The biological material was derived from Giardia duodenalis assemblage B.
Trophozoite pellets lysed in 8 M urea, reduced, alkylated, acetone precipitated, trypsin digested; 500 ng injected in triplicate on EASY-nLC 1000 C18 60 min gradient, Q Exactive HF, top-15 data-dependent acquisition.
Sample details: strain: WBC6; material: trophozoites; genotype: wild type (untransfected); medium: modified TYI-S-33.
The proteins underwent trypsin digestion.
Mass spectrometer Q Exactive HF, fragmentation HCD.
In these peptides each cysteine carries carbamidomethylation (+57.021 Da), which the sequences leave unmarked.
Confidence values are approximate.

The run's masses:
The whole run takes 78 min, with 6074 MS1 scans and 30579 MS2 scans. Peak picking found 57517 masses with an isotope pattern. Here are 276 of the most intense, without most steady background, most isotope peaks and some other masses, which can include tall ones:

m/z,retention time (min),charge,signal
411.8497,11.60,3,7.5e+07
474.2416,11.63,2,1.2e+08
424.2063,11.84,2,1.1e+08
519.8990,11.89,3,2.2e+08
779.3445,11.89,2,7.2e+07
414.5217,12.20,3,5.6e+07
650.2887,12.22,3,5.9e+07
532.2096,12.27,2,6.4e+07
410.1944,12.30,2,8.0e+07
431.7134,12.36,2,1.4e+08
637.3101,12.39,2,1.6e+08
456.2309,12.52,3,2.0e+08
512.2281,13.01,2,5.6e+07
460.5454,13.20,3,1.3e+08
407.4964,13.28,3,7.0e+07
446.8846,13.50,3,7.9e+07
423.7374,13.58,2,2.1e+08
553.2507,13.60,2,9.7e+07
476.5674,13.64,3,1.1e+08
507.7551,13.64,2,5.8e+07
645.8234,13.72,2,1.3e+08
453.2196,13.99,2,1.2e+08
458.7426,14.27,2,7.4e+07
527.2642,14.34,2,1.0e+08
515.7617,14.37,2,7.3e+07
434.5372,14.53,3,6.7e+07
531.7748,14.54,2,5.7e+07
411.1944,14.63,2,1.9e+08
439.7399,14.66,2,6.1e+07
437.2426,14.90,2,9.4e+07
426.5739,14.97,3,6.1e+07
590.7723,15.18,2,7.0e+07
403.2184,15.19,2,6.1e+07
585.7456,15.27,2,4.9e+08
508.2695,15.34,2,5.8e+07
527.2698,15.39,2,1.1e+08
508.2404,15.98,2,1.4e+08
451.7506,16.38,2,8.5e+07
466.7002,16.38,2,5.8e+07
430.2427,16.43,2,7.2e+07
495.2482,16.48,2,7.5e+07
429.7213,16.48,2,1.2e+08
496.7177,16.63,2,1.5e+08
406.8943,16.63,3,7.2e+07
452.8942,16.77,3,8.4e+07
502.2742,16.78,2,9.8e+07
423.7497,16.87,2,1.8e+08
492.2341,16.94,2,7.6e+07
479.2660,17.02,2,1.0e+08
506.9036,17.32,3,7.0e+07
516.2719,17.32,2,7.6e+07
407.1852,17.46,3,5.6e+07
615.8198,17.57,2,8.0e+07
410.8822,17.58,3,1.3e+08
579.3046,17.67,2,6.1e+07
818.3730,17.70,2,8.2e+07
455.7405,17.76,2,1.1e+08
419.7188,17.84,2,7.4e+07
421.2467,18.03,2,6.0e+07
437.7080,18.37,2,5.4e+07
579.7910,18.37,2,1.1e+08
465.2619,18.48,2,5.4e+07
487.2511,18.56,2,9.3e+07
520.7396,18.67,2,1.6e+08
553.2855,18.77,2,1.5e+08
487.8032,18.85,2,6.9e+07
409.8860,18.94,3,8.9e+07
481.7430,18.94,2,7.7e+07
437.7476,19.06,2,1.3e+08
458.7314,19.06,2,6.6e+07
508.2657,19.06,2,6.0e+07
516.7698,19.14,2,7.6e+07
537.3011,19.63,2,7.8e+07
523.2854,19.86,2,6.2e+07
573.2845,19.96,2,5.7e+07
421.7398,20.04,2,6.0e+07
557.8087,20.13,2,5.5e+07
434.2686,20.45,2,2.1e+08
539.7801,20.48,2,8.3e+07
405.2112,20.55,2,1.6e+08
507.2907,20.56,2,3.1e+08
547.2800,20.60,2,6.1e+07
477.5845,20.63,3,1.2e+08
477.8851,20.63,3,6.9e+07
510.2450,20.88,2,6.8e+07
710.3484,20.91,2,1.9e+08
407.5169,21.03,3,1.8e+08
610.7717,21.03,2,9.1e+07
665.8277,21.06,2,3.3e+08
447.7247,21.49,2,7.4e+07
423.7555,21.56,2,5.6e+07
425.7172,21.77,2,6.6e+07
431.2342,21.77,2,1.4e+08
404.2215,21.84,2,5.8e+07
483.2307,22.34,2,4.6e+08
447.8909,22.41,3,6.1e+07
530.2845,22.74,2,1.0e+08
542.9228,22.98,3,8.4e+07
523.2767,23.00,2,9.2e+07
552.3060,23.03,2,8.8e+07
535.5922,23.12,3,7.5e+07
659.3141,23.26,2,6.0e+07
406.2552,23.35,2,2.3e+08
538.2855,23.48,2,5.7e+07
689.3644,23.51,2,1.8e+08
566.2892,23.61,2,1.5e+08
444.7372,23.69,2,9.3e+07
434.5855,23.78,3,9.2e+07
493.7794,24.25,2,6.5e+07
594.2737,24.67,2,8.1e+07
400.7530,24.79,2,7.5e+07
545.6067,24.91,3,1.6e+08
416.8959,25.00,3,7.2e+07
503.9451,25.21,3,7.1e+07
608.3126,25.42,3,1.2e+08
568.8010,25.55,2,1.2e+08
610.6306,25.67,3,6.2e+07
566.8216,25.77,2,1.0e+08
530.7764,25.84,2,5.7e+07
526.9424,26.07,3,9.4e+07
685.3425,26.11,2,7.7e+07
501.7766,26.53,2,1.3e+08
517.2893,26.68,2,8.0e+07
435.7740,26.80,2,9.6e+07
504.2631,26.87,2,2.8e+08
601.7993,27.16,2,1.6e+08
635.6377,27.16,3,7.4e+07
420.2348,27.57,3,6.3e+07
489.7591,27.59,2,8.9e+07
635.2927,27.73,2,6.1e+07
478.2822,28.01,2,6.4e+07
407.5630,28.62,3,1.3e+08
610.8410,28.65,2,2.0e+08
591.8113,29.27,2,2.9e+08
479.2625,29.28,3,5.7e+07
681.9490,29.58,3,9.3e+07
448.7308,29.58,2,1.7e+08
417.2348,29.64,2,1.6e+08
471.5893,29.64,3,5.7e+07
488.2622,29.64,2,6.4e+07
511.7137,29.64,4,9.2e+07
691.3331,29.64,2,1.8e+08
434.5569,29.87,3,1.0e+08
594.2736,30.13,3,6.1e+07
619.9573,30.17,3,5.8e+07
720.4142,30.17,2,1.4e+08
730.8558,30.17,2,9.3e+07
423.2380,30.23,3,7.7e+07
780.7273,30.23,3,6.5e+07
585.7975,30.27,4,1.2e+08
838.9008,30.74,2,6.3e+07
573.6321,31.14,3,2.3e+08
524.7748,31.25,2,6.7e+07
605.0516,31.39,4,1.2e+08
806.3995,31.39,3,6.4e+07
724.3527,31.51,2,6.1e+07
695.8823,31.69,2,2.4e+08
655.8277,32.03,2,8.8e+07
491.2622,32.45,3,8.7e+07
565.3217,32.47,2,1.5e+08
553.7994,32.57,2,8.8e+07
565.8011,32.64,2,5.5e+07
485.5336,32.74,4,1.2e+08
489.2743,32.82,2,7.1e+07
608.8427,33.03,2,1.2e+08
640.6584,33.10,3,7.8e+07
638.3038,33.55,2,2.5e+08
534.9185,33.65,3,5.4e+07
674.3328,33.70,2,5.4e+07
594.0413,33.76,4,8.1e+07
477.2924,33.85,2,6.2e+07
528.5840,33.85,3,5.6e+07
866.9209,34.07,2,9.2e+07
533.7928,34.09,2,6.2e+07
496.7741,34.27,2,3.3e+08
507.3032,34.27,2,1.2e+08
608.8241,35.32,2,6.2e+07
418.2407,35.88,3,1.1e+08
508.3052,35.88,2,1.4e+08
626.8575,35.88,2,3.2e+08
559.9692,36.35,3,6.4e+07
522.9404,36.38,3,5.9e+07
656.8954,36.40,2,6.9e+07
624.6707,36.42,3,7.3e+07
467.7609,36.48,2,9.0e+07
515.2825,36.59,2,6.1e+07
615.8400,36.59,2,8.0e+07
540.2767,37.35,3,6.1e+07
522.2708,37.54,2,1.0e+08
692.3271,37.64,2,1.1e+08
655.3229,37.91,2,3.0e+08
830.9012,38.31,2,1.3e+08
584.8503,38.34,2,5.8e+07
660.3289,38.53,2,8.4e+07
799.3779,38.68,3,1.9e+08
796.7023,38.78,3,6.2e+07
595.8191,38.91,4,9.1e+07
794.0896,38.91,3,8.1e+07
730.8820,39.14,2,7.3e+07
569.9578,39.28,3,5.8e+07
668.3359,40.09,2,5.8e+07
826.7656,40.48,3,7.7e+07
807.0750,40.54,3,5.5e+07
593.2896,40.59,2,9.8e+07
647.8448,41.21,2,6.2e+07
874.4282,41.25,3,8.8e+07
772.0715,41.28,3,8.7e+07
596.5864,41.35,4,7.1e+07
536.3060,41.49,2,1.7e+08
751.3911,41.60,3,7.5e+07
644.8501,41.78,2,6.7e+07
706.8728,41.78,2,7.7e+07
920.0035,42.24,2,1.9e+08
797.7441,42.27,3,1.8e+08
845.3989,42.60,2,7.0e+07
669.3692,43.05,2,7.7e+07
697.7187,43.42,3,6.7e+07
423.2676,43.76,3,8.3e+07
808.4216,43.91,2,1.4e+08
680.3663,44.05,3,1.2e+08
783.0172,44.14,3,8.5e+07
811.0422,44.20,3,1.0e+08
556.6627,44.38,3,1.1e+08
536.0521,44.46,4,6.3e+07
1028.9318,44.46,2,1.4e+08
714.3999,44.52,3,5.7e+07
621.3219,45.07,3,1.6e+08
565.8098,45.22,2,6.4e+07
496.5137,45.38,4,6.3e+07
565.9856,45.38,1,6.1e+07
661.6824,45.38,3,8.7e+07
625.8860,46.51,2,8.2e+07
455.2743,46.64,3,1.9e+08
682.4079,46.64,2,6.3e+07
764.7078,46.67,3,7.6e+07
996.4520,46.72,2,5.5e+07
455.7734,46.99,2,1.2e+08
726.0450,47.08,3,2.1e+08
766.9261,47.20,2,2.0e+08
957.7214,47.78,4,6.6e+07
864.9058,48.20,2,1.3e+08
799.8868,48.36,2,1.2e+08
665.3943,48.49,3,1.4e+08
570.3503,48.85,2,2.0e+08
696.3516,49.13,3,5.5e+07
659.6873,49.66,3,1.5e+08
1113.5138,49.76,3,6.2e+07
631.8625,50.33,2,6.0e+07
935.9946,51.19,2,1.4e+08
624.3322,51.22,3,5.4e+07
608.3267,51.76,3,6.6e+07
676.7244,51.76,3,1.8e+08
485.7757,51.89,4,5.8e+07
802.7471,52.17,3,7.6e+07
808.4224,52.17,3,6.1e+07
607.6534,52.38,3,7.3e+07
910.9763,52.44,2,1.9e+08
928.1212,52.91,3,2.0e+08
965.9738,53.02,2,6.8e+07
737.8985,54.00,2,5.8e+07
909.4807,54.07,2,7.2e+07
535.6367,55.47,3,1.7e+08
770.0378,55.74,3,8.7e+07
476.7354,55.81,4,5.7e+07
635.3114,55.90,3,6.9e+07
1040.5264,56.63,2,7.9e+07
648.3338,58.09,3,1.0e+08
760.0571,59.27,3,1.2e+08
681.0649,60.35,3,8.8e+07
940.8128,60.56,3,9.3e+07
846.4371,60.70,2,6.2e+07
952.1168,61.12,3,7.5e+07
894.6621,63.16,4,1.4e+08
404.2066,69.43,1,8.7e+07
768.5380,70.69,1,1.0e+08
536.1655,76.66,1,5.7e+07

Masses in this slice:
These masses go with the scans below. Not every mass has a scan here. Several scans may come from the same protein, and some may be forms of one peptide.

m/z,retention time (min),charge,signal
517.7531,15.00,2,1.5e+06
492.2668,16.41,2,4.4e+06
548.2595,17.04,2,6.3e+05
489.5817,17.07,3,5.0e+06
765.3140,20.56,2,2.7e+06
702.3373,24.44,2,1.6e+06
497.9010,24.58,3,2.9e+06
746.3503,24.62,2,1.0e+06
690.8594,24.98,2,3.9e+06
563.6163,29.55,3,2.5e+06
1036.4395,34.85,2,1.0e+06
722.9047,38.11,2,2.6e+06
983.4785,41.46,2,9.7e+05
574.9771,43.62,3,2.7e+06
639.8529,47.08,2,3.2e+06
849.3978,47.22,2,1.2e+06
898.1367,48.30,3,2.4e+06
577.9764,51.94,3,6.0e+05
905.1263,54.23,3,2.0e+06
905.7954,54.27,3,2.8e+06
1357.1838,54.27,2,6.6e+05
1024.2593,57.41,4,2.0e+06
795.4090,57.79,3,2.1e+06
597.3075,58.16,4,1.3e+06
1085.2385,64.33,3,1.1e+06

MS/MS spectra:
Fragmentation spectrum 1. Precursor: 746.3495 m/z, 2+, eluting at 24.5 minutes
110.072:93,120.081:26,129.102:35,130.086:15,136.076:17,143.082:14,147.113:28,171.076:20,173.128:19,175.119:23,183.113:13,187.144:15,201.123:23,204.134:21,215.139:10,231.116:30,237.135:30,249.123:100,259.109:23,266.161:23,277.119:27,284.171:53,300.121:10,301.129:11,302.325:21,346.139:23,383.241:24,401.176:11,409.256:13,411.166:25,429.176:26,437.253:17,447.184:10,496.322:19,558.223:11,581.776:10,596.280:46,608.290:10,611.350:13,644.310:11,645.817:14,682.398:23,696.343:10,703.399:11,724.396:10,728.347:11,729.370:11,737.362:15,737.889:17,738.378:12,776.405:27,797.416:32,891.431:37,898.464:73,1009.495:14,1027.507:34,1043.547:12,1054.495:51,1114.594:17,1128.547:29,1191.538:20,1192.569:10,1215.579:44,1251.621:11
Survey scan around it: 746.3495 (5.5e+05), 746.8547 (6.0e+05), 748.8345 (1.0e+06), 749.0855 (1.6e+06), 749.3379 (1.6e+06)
Fragment assignments: 147.113 y1 +K, 284.171 y2 +H, 383.241 y3 +V, 496.322 y4 +I, 611.350 y5 +D, 797.416 y7 +DA, 898.464 y8 +T, 1027.507 y9 +E, 1128.547 y10 +T, 1215.579 y11 +S, 608.290 y11++, 277.119 b2 +EF, 129.102 y1-H2O, 130.086 y1-NH3, 266.161 y2-H2O, 1009.495 y9-H2O, 259.109 b2-H2O, 346.139 b3-H2O, 447.184 b4-H2O, 249.123 a2, 237.135 internal VH, 110.072 Imm-H, 120.081 Imm-F
Candidate peptides:
* EFSTETDADIVHK (99%)
Source protein: Protein Translation Initiation Factor 1A (IF-1A) (QR46_2166, A0A132NUS3)

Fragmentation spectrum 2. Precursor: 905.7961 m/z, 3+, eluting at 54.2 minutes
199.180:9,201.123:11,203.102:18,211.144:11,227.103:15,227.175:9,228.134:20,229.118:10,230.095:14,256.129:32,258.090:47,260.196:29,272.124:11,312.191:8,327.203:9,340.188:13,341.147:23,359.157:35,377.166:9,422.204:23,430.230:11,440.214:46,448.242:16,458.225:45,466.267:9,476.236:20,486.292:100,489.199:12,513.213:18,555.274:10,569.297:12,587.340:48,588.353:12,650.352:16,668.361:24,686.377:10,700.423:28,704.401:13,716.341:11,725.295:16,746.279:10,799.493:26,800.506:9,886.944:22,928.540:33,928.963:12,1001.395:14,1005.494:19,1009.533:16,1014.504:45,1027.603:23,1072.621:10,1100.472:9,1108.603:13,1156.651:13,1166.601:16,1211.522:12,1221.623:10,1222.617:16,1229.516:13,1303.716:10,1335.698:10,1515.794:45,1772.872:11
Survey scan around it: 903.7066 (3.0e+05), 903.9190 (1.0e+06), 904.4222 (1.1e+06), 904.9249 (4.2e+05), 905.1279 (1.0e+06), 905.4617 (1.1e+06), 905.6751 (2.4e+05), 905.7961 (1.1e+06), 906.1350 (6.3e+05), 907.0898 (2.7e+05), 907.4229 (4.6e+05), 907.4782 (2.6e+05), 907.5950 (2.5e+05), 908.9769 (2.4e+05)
Fragment assignments: 260.196 y2 +LK, 486.292 y4 +PE, 587.340 y5 +T, 700.423 y6 +L, 799.493 y7 +V, 928.540 y8 +E, 1027.603 y9 +V, 1156.651 y10 +E, 1303.716 y11 +F, 1515.794 y13 +PD, 1772.872 y15 +PC, 886.944 y15++, 1014.504 y18++ +PGT, 203.102 b2 +TT, 377.166 b4 +SS, 476.236 b5 +V, 686.377 b7 +PI, 1005.494 y18-H2O++, 272.124 b3-H2O, 359.157 b4-H2O, 458.225 b5-H2O, 555.274 b6-H2O, 668.361 b7-H2O, 448.242 a5, 201.123 internal EV-CO, 211.144 internal PI, 227.103 internal PE, 229.118 internal EV, 230.095 internal PC-CO, 256.129 internal PGT, 258.090 internal PC, 312.191 internal LTP, 340.188 internal PEL, 466.267 internal PIPGT, 489.199 internal PDFE, 513.213 internal PGTPC, 746.279 internal PCPDFE
Candidate peptides:
* TTSSVPIPGTPCPDFEVEVLTPELK with an M+2 precursor (99%)

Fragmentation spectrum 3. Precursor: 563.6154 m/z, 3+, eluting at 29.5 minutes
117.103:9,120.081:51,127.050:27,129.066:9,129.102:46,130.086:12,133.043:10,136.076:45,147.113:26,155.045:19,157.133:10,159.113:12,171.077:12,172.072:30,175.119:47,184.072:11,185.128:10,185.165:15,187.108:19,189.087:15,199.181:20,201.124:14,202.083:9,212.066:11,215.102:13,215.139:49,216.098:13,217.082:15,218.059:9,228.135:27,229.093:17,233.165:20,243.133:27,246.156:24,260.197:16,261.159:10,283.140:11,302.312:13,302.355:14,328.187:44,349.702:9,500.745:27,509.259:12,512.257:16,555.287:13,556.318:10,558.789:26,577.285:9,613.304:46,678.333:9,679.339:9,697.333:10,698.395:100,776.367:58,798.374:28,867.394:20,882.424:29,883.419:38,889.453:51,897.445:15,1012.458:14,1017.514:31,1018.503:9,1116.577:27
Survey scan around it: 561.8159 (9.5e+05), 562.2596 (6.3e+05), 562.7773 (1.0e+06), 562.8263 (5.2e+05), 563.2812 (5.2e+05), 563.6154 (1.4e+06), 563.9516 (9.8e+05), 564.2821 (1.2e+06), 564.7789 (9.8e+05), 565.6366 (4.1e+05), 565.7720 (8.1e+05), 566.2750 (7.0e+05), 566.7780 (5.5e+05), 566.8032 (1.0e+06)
Fragment assignments: 175.119 y1 +R, 246.156 y2 +A, 512.257 y4 +HE, 613.304 y5 +T, 776.367 y6 +Y, 889.453 y7 +L, 1017.514 y8 +Q, 509.259 y8++, 1116.577 y9 +V, 558.789 y9++, 172.072 b2 +GN, 500.745 y8-NH3++, 155.045 b2-NH3, 136.076 Imm-Y
Candidate peptides:
* GNTNSVVQLYTHEAR (99%)

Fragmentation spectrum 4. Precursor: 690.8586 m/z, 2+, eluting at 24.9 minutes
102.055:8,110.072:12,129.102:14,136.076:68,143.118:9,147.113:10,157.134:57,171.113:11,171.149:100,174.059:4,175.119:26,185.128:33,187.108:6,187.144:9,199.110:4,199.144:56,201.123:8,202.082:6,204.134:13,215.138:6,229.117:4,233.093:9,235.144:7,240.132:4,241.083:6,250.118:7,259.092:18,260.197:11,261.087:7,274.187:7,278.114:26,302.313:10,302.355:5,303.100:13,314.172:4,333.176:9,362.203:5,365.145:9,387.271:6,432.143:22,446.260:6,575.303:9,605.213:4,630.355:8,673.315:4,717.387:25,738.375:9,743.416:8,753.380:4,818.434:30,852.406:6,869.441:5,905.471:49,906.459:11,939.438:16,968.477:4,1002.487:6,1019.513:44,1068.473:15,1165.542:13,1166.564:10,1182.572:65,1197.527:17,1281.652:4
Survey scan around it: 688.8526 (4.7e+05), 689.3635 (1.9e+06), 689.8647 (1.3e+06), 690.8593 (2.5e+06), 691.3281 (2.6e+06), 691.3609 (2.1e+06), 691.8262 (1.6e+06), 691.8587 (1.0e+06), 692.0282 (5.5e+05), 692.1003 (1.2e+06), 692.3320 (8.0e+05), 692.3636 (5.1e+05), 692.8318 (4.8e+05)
Fragment assignments: 175.119 y1 +R, 753.380 y7, 968.477 y9 +SQ, 1166.564 y11 +PT, 215.138 b2 +TI, 187.144 a2, 136.076 Imm-Y
Candidate peptides:
* TIPTSQSGSALYR (35%)
* something else (65%)
Further peaks fit a co-eluting peptide: ALEESNYELEGK/2 at m/z 691.33, with 147.113 y1, 185.128 b2, 204.134 y2, 314.172 b3, 333.176 y3, 446.260 y4, 575.303 y5, 852.406 y7, 939.438 y8, 1197.527 y10

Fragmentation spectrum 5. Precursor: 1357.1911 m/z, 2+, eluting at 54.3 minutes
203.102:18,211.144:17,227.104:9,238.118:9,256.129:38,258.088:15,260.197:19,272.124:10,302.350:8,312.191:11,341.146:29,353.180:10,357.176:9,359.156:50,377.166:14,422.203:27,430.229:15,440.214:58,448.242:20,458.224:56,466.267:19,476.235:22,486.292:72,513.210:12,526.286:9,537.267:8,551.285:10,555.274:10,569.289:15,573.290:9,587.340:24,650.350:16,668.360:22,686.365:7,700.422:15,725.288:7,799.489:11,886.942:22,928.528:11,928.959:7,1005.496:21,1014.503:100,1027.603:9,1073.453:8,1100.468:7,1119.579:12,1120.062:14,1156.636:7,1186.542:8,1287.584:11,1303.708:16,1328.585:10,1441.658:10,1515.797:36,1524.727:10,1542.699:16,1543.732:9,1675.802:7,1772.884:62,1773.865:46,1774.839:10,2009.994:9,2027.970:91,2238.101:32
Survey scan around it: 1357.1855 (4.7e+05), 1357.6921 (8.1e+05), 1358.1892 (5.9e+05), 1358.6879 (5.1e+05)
Fragment assignments: 260.197 y2 +LK, 486.292 y4 +PE, 587.340 y5 +T, 700.422 y6 +L, 799.489 y7 +V, 928.528 y8 +E, 1027.603 y9 +V, 1156.636 y10 +E, 1303.708 y11 +F, 1515.797 y13 +PD, 1675.802 y14 +C, 1772.884 y15 +P, 886.942 y15++, 2027.970 y18 +PGT, 1014.503 y18++, 2238.101 y20 +PI, 1119.579 y20++, 203.102 b2 +TT, 377.166 b4 +SS, 476.235 b5 +V, 573.290 b6 +P, 686.365 b7 +I, 928.959 y16-NH3++, 2009.994 y18-H2O, 1005.496 y18-H2O++, 272.124 b3-H2O, 359.156 b4-H2O, 458.224 b5-H2O, 555.274 b6-H2O, 668.360 b7-H2O, 448.242 a5, 211.144 internal PI, 227.104 internal PE, 238.118 internal PGT-H2O, 256.129 internal PGT, 258.088 internal PC, 312.191 internal LTP, 353.180 internal PGTP, 466.267 internal PIPGT, 513.210 internal PGTPC
Candidate peptides:
* TTSSVPIPGTPCPDFEVEVLTPELK (99%)

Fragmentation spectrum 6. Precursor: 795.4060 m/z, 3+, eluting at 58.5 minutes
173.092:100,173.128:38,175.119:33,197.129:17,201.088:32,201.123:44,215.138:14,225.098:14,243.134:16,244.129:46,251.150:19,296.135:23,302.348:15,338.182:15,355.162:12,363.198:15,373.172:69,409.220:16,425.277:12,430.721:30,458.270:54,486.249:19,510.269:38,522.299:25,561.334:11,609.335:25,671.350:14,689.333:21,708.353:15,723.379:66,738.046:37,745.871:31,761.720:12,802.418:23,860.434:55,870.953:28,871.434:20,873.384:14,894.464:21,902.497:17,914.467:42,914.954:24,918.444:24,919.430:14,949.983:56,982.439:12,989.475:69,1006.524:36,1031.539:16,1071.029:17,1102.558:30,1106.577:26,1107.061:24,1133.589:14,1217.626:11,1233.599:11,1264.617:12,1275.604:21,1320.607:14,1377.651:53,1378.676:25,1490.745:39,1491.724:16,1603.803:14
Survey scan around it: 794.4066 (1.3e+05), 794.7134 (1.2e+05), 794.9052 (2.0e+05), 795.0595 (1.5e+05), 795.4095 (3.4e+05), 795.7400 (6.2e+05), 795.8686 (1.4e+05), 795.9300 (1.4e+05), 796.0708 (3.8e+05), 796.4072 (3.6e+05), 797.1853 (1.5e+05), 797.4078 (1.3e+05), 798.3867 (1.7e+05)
Fragment assignments: 175.119 y1 +R, 363.198 y3 +ST, 510.269 y4 +F, 609.335 y5 +V, 723.379 y6 +N, 860.434 y7 +H, 430.721 y7++, 989.475 y8 +E, 1102.558 y9 +I, 1233.599 y10 +M, 1377.651 y12 +GS, 689.333 y12++, 1490.745 y13 +L, 745.871 y13++, 1603.803 y14 +L, 802.418 y14++, 870.953 y15++ +H, 914.467 y16++ +S, 949.983 y17++ +A, 1006.524 y18++ +I, 1071.029 y19++ +E, 1106.577 y20++ +A, 738.046 y20+++, 761.720 y21+++ +A, 173.092 b2 +TA, 244.129 b3 +A, 373.172 b4 +E, 486.249 b5 +I, 894.464 b9, 355.162 b4-H2O, 1133.589 b12-H2O, 1264.617 b13-H2O, 201.088 internal AE, 215.138 internal EI-CO, 225.098 internal SH, 243.134 internal EI, 251.150 internal HL, 296.135 internal ASH, 338.182 internal SHL, 409.220 internal IASH
Candidate peptides:
* TAAEIASHLLGSMIEHNVFSTR (99%)

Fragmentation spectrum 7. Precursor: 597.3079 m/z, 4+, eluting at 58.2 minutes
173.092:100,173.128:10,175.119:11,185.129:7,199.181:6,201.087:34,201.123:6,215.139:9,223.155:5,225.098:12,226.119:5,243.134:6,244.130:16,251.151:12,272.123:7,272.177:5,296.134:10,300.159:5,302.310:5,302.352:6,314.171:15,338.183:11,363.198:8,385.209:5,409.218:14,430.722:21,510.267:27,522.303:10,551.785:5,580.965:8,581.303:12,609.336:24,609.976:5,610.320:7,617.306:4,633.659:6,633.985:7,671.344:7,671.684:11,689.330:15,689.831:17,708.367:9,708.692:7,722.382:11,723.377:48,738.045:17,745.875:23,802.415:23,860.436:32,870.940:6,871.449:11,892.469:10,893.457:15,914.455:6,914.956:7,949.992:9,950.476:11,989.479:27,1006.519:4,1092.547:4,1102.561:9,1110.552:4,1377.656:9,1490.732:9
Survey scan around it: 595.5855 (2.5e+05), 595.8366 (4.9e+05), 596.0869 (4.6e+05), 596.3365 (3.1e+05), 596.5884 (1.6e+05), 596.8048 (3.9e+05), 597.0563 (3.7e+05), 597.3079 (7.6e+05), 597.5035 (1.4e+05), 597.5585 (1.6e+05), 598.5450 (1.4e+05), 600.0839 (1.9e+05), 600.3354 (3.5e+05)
Fragment assignments: 175.119 y1 +R, 363.198 y3 +ST, 510.267 y4 +F, 609.336 y5 +V, 723.377 y6 +N, 860.436 y7 +H, 430.722 y7++, 989.479 y8 +E, 1102.561 y9 +I, 551.785 y9++, 617.306 y10++ +M, 1377.656 y12 +GS, 689.330 y12++, 1490.732 y13 +L, 745.875 y13++, 802.415 y14++ +L, 870.940 y15++ +H, 580.965 y15+++, 914.455 y16++ +S, 609.976 y16+++, 633.659 y17+++ +A, 1006.519 y18++ +I, 671.344 y18+++, 738.045 y20+++ +AE, 173.092 b2 +TA, 244.130 b3 +A, 226.119 b3-H2O, 185.129 internal IA, 201.087 internal AE, 215.139 internal EI-CO, 223.155 internal HL-CO, 225.098 internal SH, 243.134 internal EI, 251.151 internal HL, 272.123 internal AAE, 296.134 internal ASH, 314.171 internal AEI, 338.183 internal SHL, 385.209 internal AAEI, 409.218 internal IASH, 581.303 y15+++ 13C, 671.684 y18+++ 13C, 689.831 y12++ 13C, 871.449 y15++ 13C, 914.956 y16++ 13C
Candidate peptides:
* TAAEIASHLLGSMIEHNVFSTR with an M+2 precursor (99%)

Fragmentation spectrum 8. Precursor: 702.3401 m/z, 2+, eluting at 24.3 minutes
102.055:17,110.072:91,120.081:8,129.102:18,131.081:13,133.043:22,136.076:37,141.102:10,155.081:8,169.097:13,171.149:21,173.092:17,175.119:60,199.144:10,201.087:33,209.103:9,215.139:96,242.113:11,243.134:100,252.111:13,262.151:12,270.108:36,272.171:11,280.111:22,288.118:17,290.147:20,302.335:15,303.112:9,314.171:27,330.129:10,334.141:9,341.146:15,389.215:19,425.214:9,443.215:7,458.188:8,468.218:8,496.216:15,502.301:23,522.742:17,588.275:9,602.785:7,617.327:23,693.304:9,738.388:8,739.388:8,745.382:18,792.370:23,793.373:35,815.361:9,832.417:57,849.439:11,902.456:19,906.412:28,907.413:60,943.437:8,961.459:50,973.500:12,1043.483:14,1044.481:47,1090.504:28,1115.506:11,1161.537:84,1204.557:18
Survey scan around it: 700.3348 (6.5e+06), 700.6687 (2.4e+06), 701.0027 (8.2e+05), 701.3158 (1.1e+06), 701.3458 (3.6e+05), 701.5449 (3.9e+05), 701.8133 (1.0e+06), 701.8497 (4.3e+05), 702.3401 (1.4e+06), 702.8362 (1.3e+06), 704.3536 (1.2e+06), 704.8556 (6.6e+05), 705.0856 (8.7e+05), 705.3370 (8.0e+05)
Fragment assignments: 175.119 y1 +R, 290.147 y2 +D, 389.215 y3 +V, 502.301 y4 +L, 617.327 y5 +D, 745.382 y6 +Q, 832.417 y7 +S, 961.459 y8 +E, 1090.504 y9 +E, 1161.537 y10 +A, 243.134 b2 +LE, 314.171 b3 +A, 443.215 b4 +E, 215.139 a2, 173.092 internal EA-CO, 201.087 internal EA, 330.129 internal EAE, 102.055 Imm-E
Candidate peptides:
* LEAEESQDLVDR (90%)

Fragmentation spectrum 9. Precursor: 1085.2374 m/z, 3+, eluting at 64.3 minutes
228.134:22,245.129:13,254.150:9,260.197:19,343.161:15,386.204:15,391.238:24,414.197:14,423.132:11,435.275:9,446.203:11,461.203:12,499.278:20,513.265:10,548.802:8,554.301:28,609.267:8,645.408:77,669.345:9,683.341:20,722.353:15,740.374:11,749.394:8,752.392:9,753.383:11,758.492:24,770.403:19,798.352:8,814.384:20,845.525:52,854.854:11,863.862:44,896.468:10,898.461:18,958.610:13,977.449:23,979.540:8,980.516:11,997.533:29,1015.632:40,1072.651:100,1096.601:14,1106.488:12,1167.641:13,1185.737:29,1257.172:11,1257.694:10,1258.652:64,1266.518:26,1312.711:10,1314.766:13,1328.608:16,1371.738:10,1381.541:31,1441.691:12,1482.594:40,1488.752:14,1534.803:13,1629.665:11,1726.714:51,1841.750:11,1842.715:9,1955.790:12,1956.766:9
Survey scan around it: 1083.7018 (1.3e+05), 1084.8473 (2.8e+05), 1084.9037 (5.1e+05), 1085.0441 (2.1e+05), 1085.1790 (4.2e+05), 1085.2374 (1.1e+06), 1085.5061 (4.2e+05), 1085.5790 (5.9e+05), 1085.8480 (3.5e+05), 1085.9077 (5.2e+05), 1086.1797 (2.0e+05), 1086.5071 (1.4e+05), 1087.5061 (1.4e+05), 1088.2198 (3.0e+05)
Fragment assignments: 435.275 y3 +FLR, 645.408 y5 +PI, 758.492 y6 +I, 845.525 y7 +S, 958.610 y8 +L, 1015.632 y9 +G, 1072.651 y10 +G, 1185.737 y11 +I, 1257.172 y24++, 1488.752 b15, 446.203 b5-H2O, 609.267 b6-H2O, 722.353 b7-H2O, 228.134 internal IGG
Candidate peptides:
* GAATYYLPISHASGVFSSEEIGGLSIPIFLR with an M+1 precursor (90%)

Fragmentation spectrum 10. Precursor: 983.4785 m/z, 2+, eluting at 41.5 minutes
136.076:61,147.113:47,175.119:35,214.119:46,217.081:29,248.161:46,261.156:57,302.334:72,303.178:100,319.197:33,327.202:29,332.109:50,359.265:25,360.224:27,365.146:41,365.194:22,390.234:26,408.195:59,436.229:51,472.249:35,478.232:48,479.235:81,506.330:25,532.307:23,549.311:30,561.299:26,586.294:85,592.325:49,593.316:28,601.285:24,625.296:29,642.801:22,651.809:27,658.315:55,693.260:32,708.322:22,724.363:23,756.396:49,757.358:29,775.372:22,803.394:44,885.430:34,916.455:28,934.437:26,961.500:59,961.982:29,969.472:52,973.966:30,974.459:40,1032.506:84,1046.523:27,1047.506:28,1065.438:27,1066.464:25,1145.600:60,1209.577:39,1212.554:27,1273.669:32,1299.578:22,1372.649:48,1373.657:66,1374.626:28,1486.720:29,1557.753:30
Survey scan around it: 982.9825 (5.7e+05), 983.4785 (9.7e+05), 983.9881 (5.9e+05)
Fragment assignments: 175.119 y1 +R, 303.178 y2 +Q, 586.294 y5 +PAD, 756.396 y7 +AV, 885.430 y8 +E, 1032.506 y9 +F, 1145.600 y10 +I, 1273.669 y11 +K, 693.260 b6, 934.437 b8 +KI, 916.455 b8-H2O, 974.459 prec-H2O++
Candidate peptides:
* SAEEEFKIFEAVPADQR (99%)

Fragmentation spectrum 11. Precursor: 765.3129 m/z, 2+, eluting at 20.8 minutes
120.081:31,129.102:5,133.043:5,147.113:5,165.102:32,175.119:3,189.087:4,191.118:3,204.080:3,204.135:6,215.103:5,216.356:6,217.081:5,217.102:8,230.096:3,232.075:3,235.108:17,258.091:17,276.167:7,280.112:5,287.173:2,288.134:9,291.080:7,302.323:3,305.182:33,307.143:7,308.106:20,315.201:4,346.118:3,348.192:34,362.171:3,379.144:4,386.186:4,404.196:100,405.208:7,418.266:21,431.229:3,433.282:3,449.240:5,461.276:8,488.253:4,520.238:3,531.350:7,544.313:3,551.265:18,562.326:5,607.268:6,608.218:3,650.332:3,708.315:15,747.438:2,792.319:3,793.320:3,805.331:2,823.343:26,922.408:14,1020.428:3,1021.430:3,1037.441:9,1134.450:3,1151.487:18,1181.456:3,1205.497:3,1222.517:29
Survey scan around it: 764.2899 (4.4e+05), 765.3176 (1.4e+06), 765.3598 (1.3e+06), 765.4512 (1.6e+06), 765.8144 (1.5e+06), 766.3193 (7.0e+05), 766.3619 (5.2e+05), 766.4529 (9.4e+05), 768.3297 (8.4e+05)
Fragment assignments: 175.119 y1 +R, 276.167 y2 +T, 405.208 y3 +E, 520.238 y4 +D, 607.268 y5 +S, 708.315 y6 +T, 823.343 y7 +D, 922.408 y8 +V, 1037.441 y9 +D, 1151.487 y10 +N, 1222.517 y11 +A, 308.106 b2 +FC, 379.144 b3 +A, 608.218 b5 +ND, 805.331 y7-H2O, 1134.450 y10-NH3, 1205.497 y11-NH3, 280.112 a2, 346.118 internal CAN, 120.081 Imm-F, 133.043 Imm-C(cam)
Candidate peptides:
* FCANDVDTSDETR (99%)

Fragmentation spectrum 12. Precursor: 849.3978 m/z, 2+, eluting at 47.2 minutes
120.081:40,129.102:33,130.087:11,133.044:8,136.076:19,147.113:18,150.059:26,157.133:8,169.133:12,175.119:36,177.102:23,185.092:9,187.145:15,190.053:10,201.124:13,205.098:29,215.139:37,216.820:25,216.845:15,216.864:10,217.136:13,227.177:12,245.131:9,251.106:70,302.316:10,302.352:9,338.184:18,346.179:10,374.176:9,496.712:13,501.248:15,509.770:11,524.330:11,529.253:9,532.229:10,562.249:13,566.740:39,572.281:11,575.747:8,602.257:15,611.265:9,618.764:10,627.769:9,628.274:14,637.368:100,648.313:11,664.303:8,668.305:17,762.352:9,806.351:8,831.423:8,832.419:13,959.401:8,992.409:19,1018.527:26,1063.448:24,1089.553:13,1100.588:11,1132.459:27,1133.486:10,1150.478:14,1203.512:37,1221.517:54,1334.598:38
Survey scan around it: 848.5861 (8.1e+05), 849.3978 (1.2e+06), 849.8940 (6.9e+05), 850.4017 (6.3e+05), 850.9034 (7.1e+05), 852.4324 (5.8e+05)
Fragment assignments: no ion series assigned
Candidate peptides: none found

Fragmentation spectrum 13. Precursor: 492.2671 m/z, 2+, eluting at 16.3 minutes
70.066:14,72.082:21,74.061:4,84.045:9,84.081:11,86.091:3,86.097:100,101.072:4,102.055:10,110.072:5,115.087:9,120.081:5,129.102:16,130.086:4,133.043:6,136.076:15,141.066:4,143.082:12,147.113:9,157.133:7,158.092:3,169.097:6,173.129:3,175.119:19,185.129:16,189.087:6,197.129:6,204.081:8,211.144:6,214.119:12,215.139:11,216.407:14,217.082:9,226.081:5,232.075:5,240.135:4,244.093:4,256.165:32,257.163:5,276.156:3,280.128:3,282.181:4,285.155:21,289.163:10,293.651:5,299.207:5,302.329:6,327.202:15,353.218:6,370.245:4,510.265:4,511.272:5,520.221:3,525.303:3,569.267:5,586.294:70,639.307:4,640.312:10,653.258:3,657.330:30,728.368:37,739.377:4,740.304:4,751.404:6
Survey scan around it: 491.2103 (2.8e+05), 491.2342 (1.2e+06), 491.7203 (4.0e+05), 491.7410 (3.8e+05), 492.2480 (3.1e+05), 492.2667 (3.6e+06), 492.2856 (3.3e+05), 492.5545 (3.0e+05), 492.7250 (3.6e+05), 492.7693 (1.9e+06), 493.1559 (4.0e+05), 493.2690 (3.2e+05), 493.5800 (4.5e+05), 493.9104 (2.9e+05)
Fragment assignments: 175.119 y1 +R, 289.163 y2 +N, 586.294 y5 +PAE, 293.651 y5++, 657.330 y6 +A, 728.368 y7 +A, 143.082 b2 +AA, 256.165 b3 +I, 327.202 b4 +A, 158.092 y1-NH3, 569.267 y5-NH3, 115.087 a2, 299.207 a4, 157.133 internal AI-CO, 169.097 internal AP, 185.129 internal AI, 226.081 internal EN-H2O, 240.135 internal AAP, 244.093 internal EN, 353.218 internal IAAP, 70.066 Imm-P, 84.045 Imm-E-H2O, 86.097 Imm-L/I, 102.055 Imm-E
Candidate peptides:
* AAIAAPAENR (99%)

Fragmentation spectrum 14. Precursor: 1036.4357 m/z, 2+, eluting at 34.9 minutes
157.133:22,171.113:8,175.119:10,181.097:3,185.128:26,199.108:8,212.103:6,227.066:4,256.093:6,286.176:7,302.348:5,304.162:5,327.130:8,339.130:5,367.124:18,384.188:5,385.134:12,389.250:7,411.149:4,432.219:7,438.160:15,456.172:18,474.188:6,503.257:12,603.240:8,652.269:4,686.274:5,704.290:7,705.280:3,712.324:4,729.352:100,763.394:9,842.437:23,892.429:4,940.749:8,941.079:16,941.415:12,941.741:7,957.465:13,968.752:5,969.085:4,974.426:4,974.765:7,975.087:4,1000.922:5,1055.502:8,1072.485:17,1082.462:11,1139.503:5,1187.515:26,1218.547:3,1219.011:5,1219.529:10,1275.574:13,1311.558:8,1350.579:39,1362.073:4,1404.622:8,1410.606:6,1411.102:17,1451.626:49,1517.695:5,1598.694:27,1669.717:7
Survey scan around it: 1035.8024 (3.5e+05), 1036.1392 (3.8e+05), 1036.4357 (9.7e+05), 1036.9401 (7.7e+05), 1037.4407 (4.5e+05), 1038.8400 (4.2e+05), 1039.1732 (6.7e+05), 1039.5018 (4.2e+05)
Fragment assignments: 175.119 y1 +R, 304.162 y2 +E, 432.219 y3 +Q, 503.257 y4 +A, 729.352 y6 +PE, 842.437 y7 +I, 957.465 y8 +D, 1072.485 y9 +D, 1187.515 y10 +D, 1350.579 y11 +Y, 1451.626 y12 +T, 1598.694 y13 +F, 1669.717 y14 +A, 712.324 y6-NH3, 227.066 b2-H2O, 385.134 b4-H2O, 456.172 b5-H2O, 603.240 b6-H2O, 704.290 b7-H2O
Candidate peptides:
* EDGTAFTYDDDIPEAQER (99%)

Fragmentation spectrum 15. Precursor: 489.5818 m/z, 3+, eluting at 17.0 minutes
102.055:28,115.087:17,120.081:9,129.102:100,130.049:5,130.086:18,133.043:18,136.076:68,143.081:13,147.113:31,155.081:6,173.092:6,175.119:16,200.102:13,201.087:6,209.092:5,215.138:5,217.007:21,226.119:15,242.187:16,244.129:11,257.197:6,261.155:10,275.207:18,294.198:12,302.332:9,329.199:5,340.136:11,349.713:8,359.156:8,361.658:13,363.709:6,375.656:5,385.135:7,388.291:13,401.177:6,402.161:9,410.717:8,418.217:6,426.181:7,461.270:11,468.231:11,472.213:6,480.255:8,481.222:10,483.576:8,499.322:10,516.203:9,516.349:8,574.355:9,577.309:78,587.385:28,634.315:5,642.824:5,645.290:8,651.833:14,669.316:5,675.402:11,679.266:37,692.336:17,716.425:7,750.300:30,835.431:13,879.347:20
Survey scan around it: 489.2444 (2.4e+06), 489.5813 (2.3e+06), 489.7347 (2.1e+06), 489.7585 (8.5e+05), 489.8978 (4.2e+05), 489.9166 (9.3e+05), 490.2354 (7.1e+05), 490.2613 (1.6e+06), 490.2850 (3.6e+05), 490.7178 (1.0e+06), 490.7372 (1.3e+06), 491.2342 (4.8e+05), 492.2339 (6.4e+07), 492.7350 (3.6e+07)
Fragment assignments: 147.113 y1 +K, 275.207 y2 +K, 388.291 y3 +L, 516.349 y4 +Q, 587.385 y5 +A, 294.198 y5++, 716.425 y6 +E, 651.833 y11++, 679.266 b5, 340.136 b5++, 750.300 b6 +A, 375.656 b6++, 879.347 b7 +E, 129.102 y1-H2O, 130.086 y1-NH3, 257.197 y2-H2O, 499.322 y4-NH3, 349.713 y6-H2O++, 642.824 y11-H2O++, 483.576 prec-NH3+++, 401.177 internal DRE, 472.213 internal REDA, 516.203 internal DRED, 102.055 Imm-E, 136.076 Imm-Y
Candidate peptides:
* YDREDAEAQLKK with an M+1 precursor (99%)

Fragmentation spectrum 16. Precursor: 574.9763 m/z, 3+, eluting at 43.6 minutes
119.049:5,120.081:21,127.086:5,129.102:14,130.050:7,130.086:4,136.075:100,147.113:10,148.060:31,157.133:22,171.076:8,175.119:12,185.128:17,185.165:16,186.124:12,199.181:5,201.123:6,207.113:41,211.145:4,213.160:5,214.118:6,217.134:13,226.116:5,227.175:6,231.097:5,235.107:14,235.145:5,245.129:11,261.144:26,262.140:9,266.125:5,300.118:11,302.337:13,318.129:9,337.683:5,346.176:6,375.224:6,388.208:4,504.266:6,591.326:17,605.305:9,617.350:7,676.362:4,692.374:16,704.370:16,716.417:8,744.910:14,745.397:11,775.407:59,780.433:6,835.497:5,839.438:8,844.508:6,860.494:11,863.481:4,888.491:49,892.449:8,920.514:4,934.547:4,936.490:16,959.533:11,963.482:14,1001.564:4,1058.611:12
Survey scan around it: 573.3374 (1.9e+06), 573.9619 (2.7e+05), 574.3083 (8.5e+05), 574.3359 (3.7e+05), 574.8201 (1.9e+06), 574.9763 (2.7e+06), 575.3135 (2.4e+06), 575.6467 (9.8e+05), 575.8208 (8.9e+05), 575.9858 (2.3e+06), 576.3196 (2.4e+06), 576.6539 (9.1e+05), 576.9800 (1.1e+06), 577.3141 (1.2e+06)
Fragment assignments: 147.113 y1 +K, 262.140 y2 +D, 375.224 y3 +L, 504.266 y4 +E, 617.350 y5 +I, 716.417 y6 +V, 844.508 y7 +K, 959.533 y8 +D, 1058.611 y9 +V, 744.910 y13++, 780.433 y14++ +A, 235.107 b2 +YA, 129.102 y1-H2O, 130.086 y1-NH3, 207.113 a2, 300.118 internal STE-H2O, 318.129 internal STE, 136.075 Imm-Y
Candidate peptides:
* YASTEIVDKVIELDK (99%)

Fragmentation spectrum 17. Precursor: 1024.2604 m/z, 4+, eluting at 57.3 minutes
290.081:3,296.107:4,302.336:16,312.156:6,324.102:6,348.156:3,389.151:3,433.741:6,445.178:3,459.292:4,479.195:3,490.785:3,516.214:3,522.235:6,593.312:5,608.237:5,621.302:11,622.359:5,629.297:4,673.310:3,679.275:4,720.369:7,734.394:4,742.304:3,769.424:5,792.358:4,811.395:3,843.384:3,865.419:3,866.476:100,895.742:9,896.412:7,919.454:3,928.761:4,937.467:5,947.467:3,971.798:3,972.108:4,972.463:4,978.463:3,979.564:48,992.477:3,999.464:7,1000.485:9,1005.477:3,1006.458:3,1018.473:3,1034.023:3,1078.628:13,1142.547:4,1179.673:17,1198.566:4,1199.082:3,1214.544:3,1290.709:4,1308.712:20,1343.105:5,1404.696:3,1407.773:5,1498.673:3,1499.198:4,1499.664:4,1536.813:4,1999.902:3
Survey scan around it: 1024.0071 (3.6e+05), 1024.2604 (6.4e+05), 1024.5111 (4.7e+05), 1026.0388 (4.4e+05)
Fragment assignments: 459.292 y4, 622.359 y5 +Y, 769.424 y6 +F, 866.476 y7 +P, 433.741 y7++, 979.564 y8 +L, 1078.628 y9 +V, 1179.673 y10 +T, 1308.712 y11 +E, 1407.773 y12 +V, 1536.813 y13 +E, 348.156 b3 +YPS, 479.195 b4 +M, 608.237 b5 +E, 679.275 b6 +A, 792.358 b7 +I, 992.477 b9 +SI, 1198.566 b22++, 1343.105 b24++ +CE, 895.742 b24+++, 928.761 b25+++ +V, 971.798 b26+++ +E, 1005.477 b27+++ +T, 1290.709 y11-H2O, 1498.673 b27-H2O++, 1499.198 b27-NH3++, 290.081 internal CE, 389.151 internal CEV, 445.178 internal PSME, 516.214 internal PSMEA, 522.235 internal PFYN, 621.302 internal PFYNV, 629.297 internal PSMEAI, 720.369 internal PFYNVV
Candidate peptides:
* YPSMEAISIGPTIRNPHSDSELCEVETVLPFYNVVK with an M+2 precursor (90%)

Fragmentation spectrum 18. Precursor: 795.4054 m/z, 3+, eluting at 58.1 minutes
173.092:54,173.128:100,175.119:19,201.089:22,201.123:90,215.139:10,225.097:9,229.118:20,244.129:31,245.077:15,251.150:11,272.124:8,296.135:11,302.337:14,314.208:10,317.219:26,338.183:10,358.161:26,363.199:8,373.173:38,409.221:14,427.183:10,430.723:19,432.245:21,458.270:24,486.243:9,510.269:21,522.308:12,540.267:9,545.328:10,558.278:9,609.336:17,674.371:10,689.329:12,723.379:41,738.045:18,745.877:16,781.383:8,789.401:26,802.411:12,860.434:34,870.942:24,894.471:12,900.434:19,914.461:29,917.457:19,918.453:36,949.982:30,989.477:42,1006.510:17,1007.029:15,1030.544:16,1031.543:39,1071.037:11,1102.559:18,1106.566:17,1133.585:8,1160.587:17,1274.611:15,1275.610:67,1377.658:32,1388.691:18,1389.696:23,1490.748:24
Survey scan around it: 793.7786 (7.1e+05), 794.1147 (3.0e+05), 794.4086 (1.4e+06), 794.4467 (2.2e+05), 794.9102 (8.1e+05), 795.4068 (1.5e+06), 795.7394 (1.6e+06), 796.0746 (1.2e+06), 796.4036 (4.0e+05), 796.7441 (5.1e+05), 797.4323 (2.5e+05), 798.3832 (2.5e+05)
The same precursor as scan 6 and at about the same time. Shared peaks include that scan's y14++, y15++, y16++, y17++, y18++, y19++, y20++ and y20+++.
Fragment assignments: 175.119 y1 +R, 363.199 y3 +ST, 510.269 y4 +F, 609.336 y5 +V, 723.379 y6 +N, 860.434 y7 +H, 430.723 y7++, 989.477 y8 +E, 1102.559 y9 +I, 1377.658 y12 +GSM, 689.329 y12++, 1490.748 y13 +L, 745.877 y13++, 802.411 y14++ +L, 870.942 y15++ +H, 914.461 y16++ +S, 949.982 y17++ +A, 1006.510 y18++ +I, 1071.037 y19++ +E, 1106.566 y20++ +A, 738.045 y20+++, 173.092 b2 +TA, 244.129 b3 +A, 373.173 b4 +E, 781.383 b8, 894.471 b9 +L, 486.243 y8-H2O++, 1133.585 b12-H2O, 789.401 prec-H2O+++, 201.089 internal AE, 225.097 internal SH, 251.150 internal HL, 272.124 internal AAE, 296.135 internal ASH, 338.183 internal SHL, 409.221 internal IASH
Candidate peptides:
* TAAEIASHLLGSMIEHNVFSTR (99%)
Further peaks fit a co-eluting peptide: SLIDELQDEIDGLK/2 at m/z 794.41, with 201.123 b2, 314.208 b3, 317.219 y3, 432.245 y4, 545.328 y5, 558.278 b5, 674.371 y6, 917.457 y8, 1030.544 y9, 1274.611 y11

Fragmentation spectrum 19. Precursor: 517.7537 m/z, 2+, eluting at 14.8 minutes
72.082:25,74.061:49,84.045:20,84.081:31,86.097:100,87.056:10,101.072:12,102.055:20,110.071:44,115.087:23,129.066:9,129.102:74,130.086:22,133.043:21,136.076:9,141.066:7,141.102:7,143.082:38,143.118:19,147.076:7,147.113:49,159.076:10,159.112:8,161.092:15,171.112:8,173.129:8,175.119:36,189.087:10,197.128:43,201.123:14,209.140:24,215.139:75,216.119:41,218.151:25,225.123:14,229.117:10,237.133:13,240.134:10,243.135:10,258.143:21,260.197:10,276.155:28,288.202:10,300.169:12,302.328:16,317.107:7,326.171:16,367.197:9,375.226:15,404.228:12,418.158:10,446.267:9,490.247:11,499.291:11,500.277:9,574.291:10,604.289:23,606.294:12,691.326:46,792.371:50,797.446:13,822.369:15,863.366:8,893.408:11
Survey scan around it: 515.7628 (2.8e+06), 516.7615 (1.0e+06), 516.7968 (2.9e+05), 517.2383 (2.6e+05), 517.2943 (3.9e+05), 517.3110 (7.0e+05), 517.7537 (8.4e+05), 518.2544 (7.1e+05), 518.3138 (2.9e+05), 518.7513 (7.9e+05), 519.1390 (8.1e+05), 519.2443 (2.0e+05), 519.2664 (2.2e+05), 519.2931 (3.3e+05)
Fragment assignments: 147.113 y1 +K, 276.155 y2 +E, 375.226 y3 +V, 490.247 y4 +D, 604.289 y5 +N, 691.326 y6 +S, 792.371 y7 +T, 243.135 b2 +EL, 129.102 y1-H2O, 130.086 y1-NH3, 258.143 y2-H2O, 225.123 b2-H2O, 326.171 b3-H2O, 102.055 a1, 215.139 a2, 317.107 internal SND, 418.158 internal TSND, 72.082 Imm-V, 74.061 Imm-T, 84.045 Imm-E-H2O, 84.081 Imm-K-NH3, 86.097 Imm-L/I, 87.056 Imm-N
Candidate peptides:
* ELTSNDVEK (99%)

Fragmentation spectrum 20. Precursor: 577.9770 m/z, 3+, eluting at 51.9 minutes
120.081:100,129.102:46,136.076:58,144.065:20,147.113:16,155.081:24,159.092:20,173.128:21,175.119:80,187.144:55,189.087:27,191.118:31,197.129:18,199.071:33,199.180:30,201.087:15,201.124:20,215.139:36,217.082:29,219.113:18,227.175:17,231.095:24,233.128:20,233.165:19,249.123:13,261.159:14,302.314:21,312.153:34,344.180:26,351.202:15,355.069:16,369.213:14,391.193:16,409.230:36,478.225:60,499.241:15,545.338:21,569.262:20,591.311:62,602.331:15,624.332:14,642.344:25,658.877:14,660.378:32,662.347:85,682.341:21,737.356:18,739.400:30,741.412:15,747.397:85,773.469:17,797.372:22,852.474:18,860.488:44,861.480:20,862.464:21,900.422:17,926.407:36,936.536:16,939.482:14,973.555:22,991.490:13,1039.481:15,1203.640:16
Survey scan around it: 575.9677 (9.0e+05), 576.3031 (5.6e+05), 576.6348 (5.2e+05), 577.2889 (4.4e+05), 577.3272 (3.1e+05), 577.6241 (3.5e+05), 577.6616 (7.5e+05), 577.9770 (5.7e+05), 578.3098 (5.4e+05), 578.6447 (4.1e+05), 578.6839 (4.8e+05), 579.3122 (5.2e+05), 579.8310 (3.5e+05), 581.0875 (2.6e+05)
Fragment assignments: 175.119 y1 +R, 391.193 y3 +TD, 478.225 y4 +S, 591.311 y5 +L, 662.347 y6 +A, 862.464 y8 +SL, 602.331 y11++ +LVE, 642.344 b6, 741.412 b7 +V, 624.332 b6-H2O, 939.482 b9-H2O
Candidate peptides:
* QLAESLVESLALSTDR (99%)
Further peaks fit a co-eluting peptide: DTILFTLEDLCPHR/3 at m/z 577.29, with 217.082 b2, 409.230 y3, 569.262 y4, 682.341 y5, 797.372 y6

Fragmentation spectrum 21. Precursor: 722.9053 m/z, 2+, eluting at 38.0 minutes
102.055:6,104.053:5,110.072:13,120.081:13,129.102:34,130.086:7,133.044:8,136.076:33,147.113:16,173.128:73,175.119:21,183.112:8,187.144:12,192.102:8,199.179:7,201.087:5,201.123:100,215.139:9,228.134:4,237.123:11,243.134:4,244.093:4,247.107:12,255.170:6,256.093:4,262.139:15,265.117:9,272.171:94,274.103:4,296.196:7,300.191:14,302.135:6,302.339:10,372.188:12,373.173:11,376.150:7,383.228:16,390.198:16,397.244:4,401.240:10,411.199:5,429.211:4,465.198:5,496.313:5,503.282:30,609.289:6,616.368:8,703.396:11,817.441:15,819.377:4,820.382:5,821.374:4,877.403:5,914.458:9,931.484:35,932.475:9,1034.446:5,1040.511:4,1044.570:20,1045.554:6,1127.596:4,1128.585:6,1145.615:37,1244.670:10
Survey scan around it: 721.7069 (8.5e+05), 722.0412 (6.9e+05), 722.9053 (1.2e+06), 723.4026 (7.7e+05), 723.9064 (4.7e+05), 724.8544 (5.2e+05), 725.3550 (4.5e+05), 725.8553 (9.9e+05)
Fragment assignments: 147.113 y1 +K, 262.139 y2 +D, 390.198 y3 +Q, 503.282 y4 +I, 616.368 y5 +I, 703.396 y6 +S, 817.441 y7 +N, 931.484 y8 +N, 1044.570 y9 +L, 1145.615 y10 +T, 201.123 b2 +SL, 300.191 b3 +V, 401.240 b4 +T, 129.102 y1-H2O, 130.086 y1-NH3, 372.188 y3-H2O, 373.173 y3-NH3, 914.458 y8-NH3, 1127.596 y10-H2O, 1128.585 y10-NH3, 183.112 b2-H2O, 383.228 b4-H2O, 496.313 b5-H2O, 173.128 a2, 187.144 internal TL-CO, 215.139 internal TL, 228.134 internal LN, 244.093 internal QD, 429.211 internal LNNS
Candidate peptides:
* SLVTLNNSIIQDK (99%)

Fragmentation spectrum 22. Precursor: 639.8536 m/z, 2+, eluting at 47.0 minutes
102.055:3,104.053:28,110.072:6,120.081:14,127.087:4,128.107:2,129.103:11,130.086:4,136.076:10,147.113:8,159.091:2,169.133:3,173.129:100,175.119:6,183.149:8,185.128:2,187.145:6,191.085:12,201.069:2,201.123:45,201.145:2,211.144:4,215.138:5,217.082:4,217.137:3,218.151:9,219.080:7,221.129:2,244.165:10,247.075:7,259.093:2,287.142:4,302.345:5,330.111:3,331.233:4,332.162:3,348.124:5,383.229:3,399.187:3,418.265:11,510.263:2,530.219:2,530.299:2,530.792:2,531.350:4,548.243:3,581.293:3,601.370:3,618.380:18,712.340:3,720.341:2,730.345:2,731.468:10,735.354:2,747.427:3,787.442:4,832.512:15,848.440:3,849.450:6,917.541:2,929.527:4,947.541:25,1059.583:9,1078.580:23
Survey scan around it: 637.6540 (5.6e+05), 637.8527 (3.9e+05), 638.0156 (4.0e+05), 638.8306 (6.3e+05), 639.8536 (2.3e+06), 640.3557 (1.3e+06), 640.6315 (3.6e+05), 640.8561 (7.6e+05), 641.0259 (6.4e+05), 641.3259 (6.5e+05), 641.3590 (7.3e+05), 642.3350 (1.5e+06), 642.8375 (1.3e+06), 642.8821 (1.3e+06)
Fragment assignments: 147.113 y1 +K, 218.151 y2 +A, 331.233 y3 +I, 418.265 y4 +S, 531.350 y5 +L, 618.380 y6 +S, 731.468 y7 +L, 832.512 y8 +T, 947.541 y9 +D, 1078.580 y10 +M, 201.123 b2 +SL, 332.162 b3 +M, 548.243 b5 +DT, 129.103 y1-H2O, 130.086 y1-NH3, 929.527 y9-H2O, 530.792 y10-H2O++, 730.345 b7-H2O, 173.129 a2, 185.128 internal IA, 187.145 internal TL-CO, 215.138 internal TL, 217.082 internal DT, 219.080 internal MD-CO, 247.075 internal MD, 330.111 internal MDT-H2O, 348.124 internal MDT, 104.053 Imm-M
Candidate peptides:
* SLMDTLSLSIAK (99%)

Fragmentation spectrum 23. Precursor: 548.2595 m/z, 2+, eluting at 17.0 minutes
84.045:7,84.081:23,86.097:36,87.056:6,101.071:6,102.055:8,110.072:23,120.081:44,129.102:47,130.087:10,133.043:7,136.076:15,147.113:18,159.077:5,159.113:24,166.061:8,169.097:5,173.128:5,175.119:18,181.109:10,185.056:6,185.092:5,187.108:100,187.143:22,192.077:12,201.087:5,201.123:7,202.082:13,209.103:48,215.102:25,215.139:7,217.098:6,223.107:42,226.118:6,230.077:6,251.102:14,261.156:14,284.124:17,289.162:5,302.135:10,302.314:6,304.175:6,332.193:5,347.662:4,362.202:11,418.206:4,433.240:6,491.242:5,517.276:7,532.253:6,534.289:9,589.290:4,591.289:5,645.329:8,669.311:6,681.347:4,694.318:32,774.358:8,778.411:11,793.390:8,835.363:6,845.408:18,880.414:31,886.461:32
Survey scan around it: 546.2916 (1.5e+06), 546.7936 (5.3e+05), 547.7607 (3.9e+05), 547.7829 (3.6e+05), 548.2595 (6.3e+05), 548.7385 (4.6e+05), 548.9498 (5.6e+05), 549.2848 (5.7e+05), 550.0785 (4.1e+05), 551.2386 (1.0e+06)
Fragment assignments: 175.119 y1 +R, 289.162 y2 +N, 418.206 y3 +E, 517.276 y4 +V, 645.329 y5 +Q, 845.408 y7 +AE, 251.102 b2 +SY, 223.107 a2, 84.045 Imm-E-H2O, 87.056 Imm-N, 101.071 Imm-Q, 102.055 Imm-E, 136.076 Imm-Y
Candidate peptides:
* SYAEQVENR (90%)
Further peaks fit a co-eluting peptide: DVSVCTATGGK/2 at m/z 547.76, with 147.113 y1, 215.102 b2, 261.156 y3, 302.135 b3, 362.202 y4, 433.240 y5, 534.289 y6, 694.318 y7, 793.390 y8, 880.414 y9

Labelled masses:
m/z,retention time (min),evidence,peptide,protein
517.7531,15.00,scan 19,ELTSNDVEK,-
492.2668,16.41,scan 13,AAIAAPAENR,-
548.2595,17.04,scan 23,SYAEQVENR,-
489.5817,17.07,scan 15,YDREDAEAQLKK with an M+1 precursor,-
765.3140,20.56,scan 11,FCANDVDTSDETR,-
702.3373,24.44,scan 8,LEAEESQDLVDR,-
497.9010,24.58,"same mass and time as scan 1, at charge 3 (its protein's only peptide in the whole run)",EFSTETDADIVHK,Protein Translation Initiation Factor 1A (IF-1A) (A0A132NUS3) (rests on one peptide)
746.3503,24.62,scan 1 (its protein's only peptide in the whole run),EFSTETDADIVHK,Protein Translation Initiation Factor 1A (IF-1A) (A0A132NUS3) (rests on one peptide)
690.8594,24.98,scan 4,TIPTSQSGSALYR (only a guess),-
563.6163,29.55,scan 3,GNTNSVVQLYTHEAR,-
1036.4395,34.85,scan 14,EDGTAFTYDDDIPEAQER,-
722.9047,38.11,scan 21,SLVTLNNSIIQDK,-
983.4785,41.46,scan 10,SAEEEFKIFEAVPADQR,-
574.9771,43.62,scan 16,YASTEIVDKVIELDK,-
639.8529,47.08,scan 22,SLMDTLSLSIAK,-
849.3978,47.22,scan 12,unknown,-
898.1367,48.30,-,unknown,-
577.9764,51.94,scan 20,QLAESLVESLALSTDR,-
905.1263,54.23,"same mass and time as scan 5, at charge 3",TTSSVPIPGTPCPDFEVEVLTPELK,-
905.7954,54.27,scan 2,TTSSVPIPGTPCPDFEVEVLTPELK with an M+2 precursor,-
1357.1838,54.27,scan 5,TTSSVPIPGTPCPDFEVEVLTPELK,-
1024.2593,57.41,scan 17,YPSMEAISIGPTIRNPHSDSELCEVETVLPFYNVVK with an M+2 precursor,-
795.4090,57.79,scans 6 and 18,TAAEIASHLLGSMIEHNVFSTR,-
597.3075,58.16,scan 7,TAAEIASHLLGSMIEHNVFSTR with an M+2 precursor,-
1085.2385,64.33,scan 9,GAATYYLPISHASGVFSSEEIGGLSIPIFLR with an M+1 precursor,-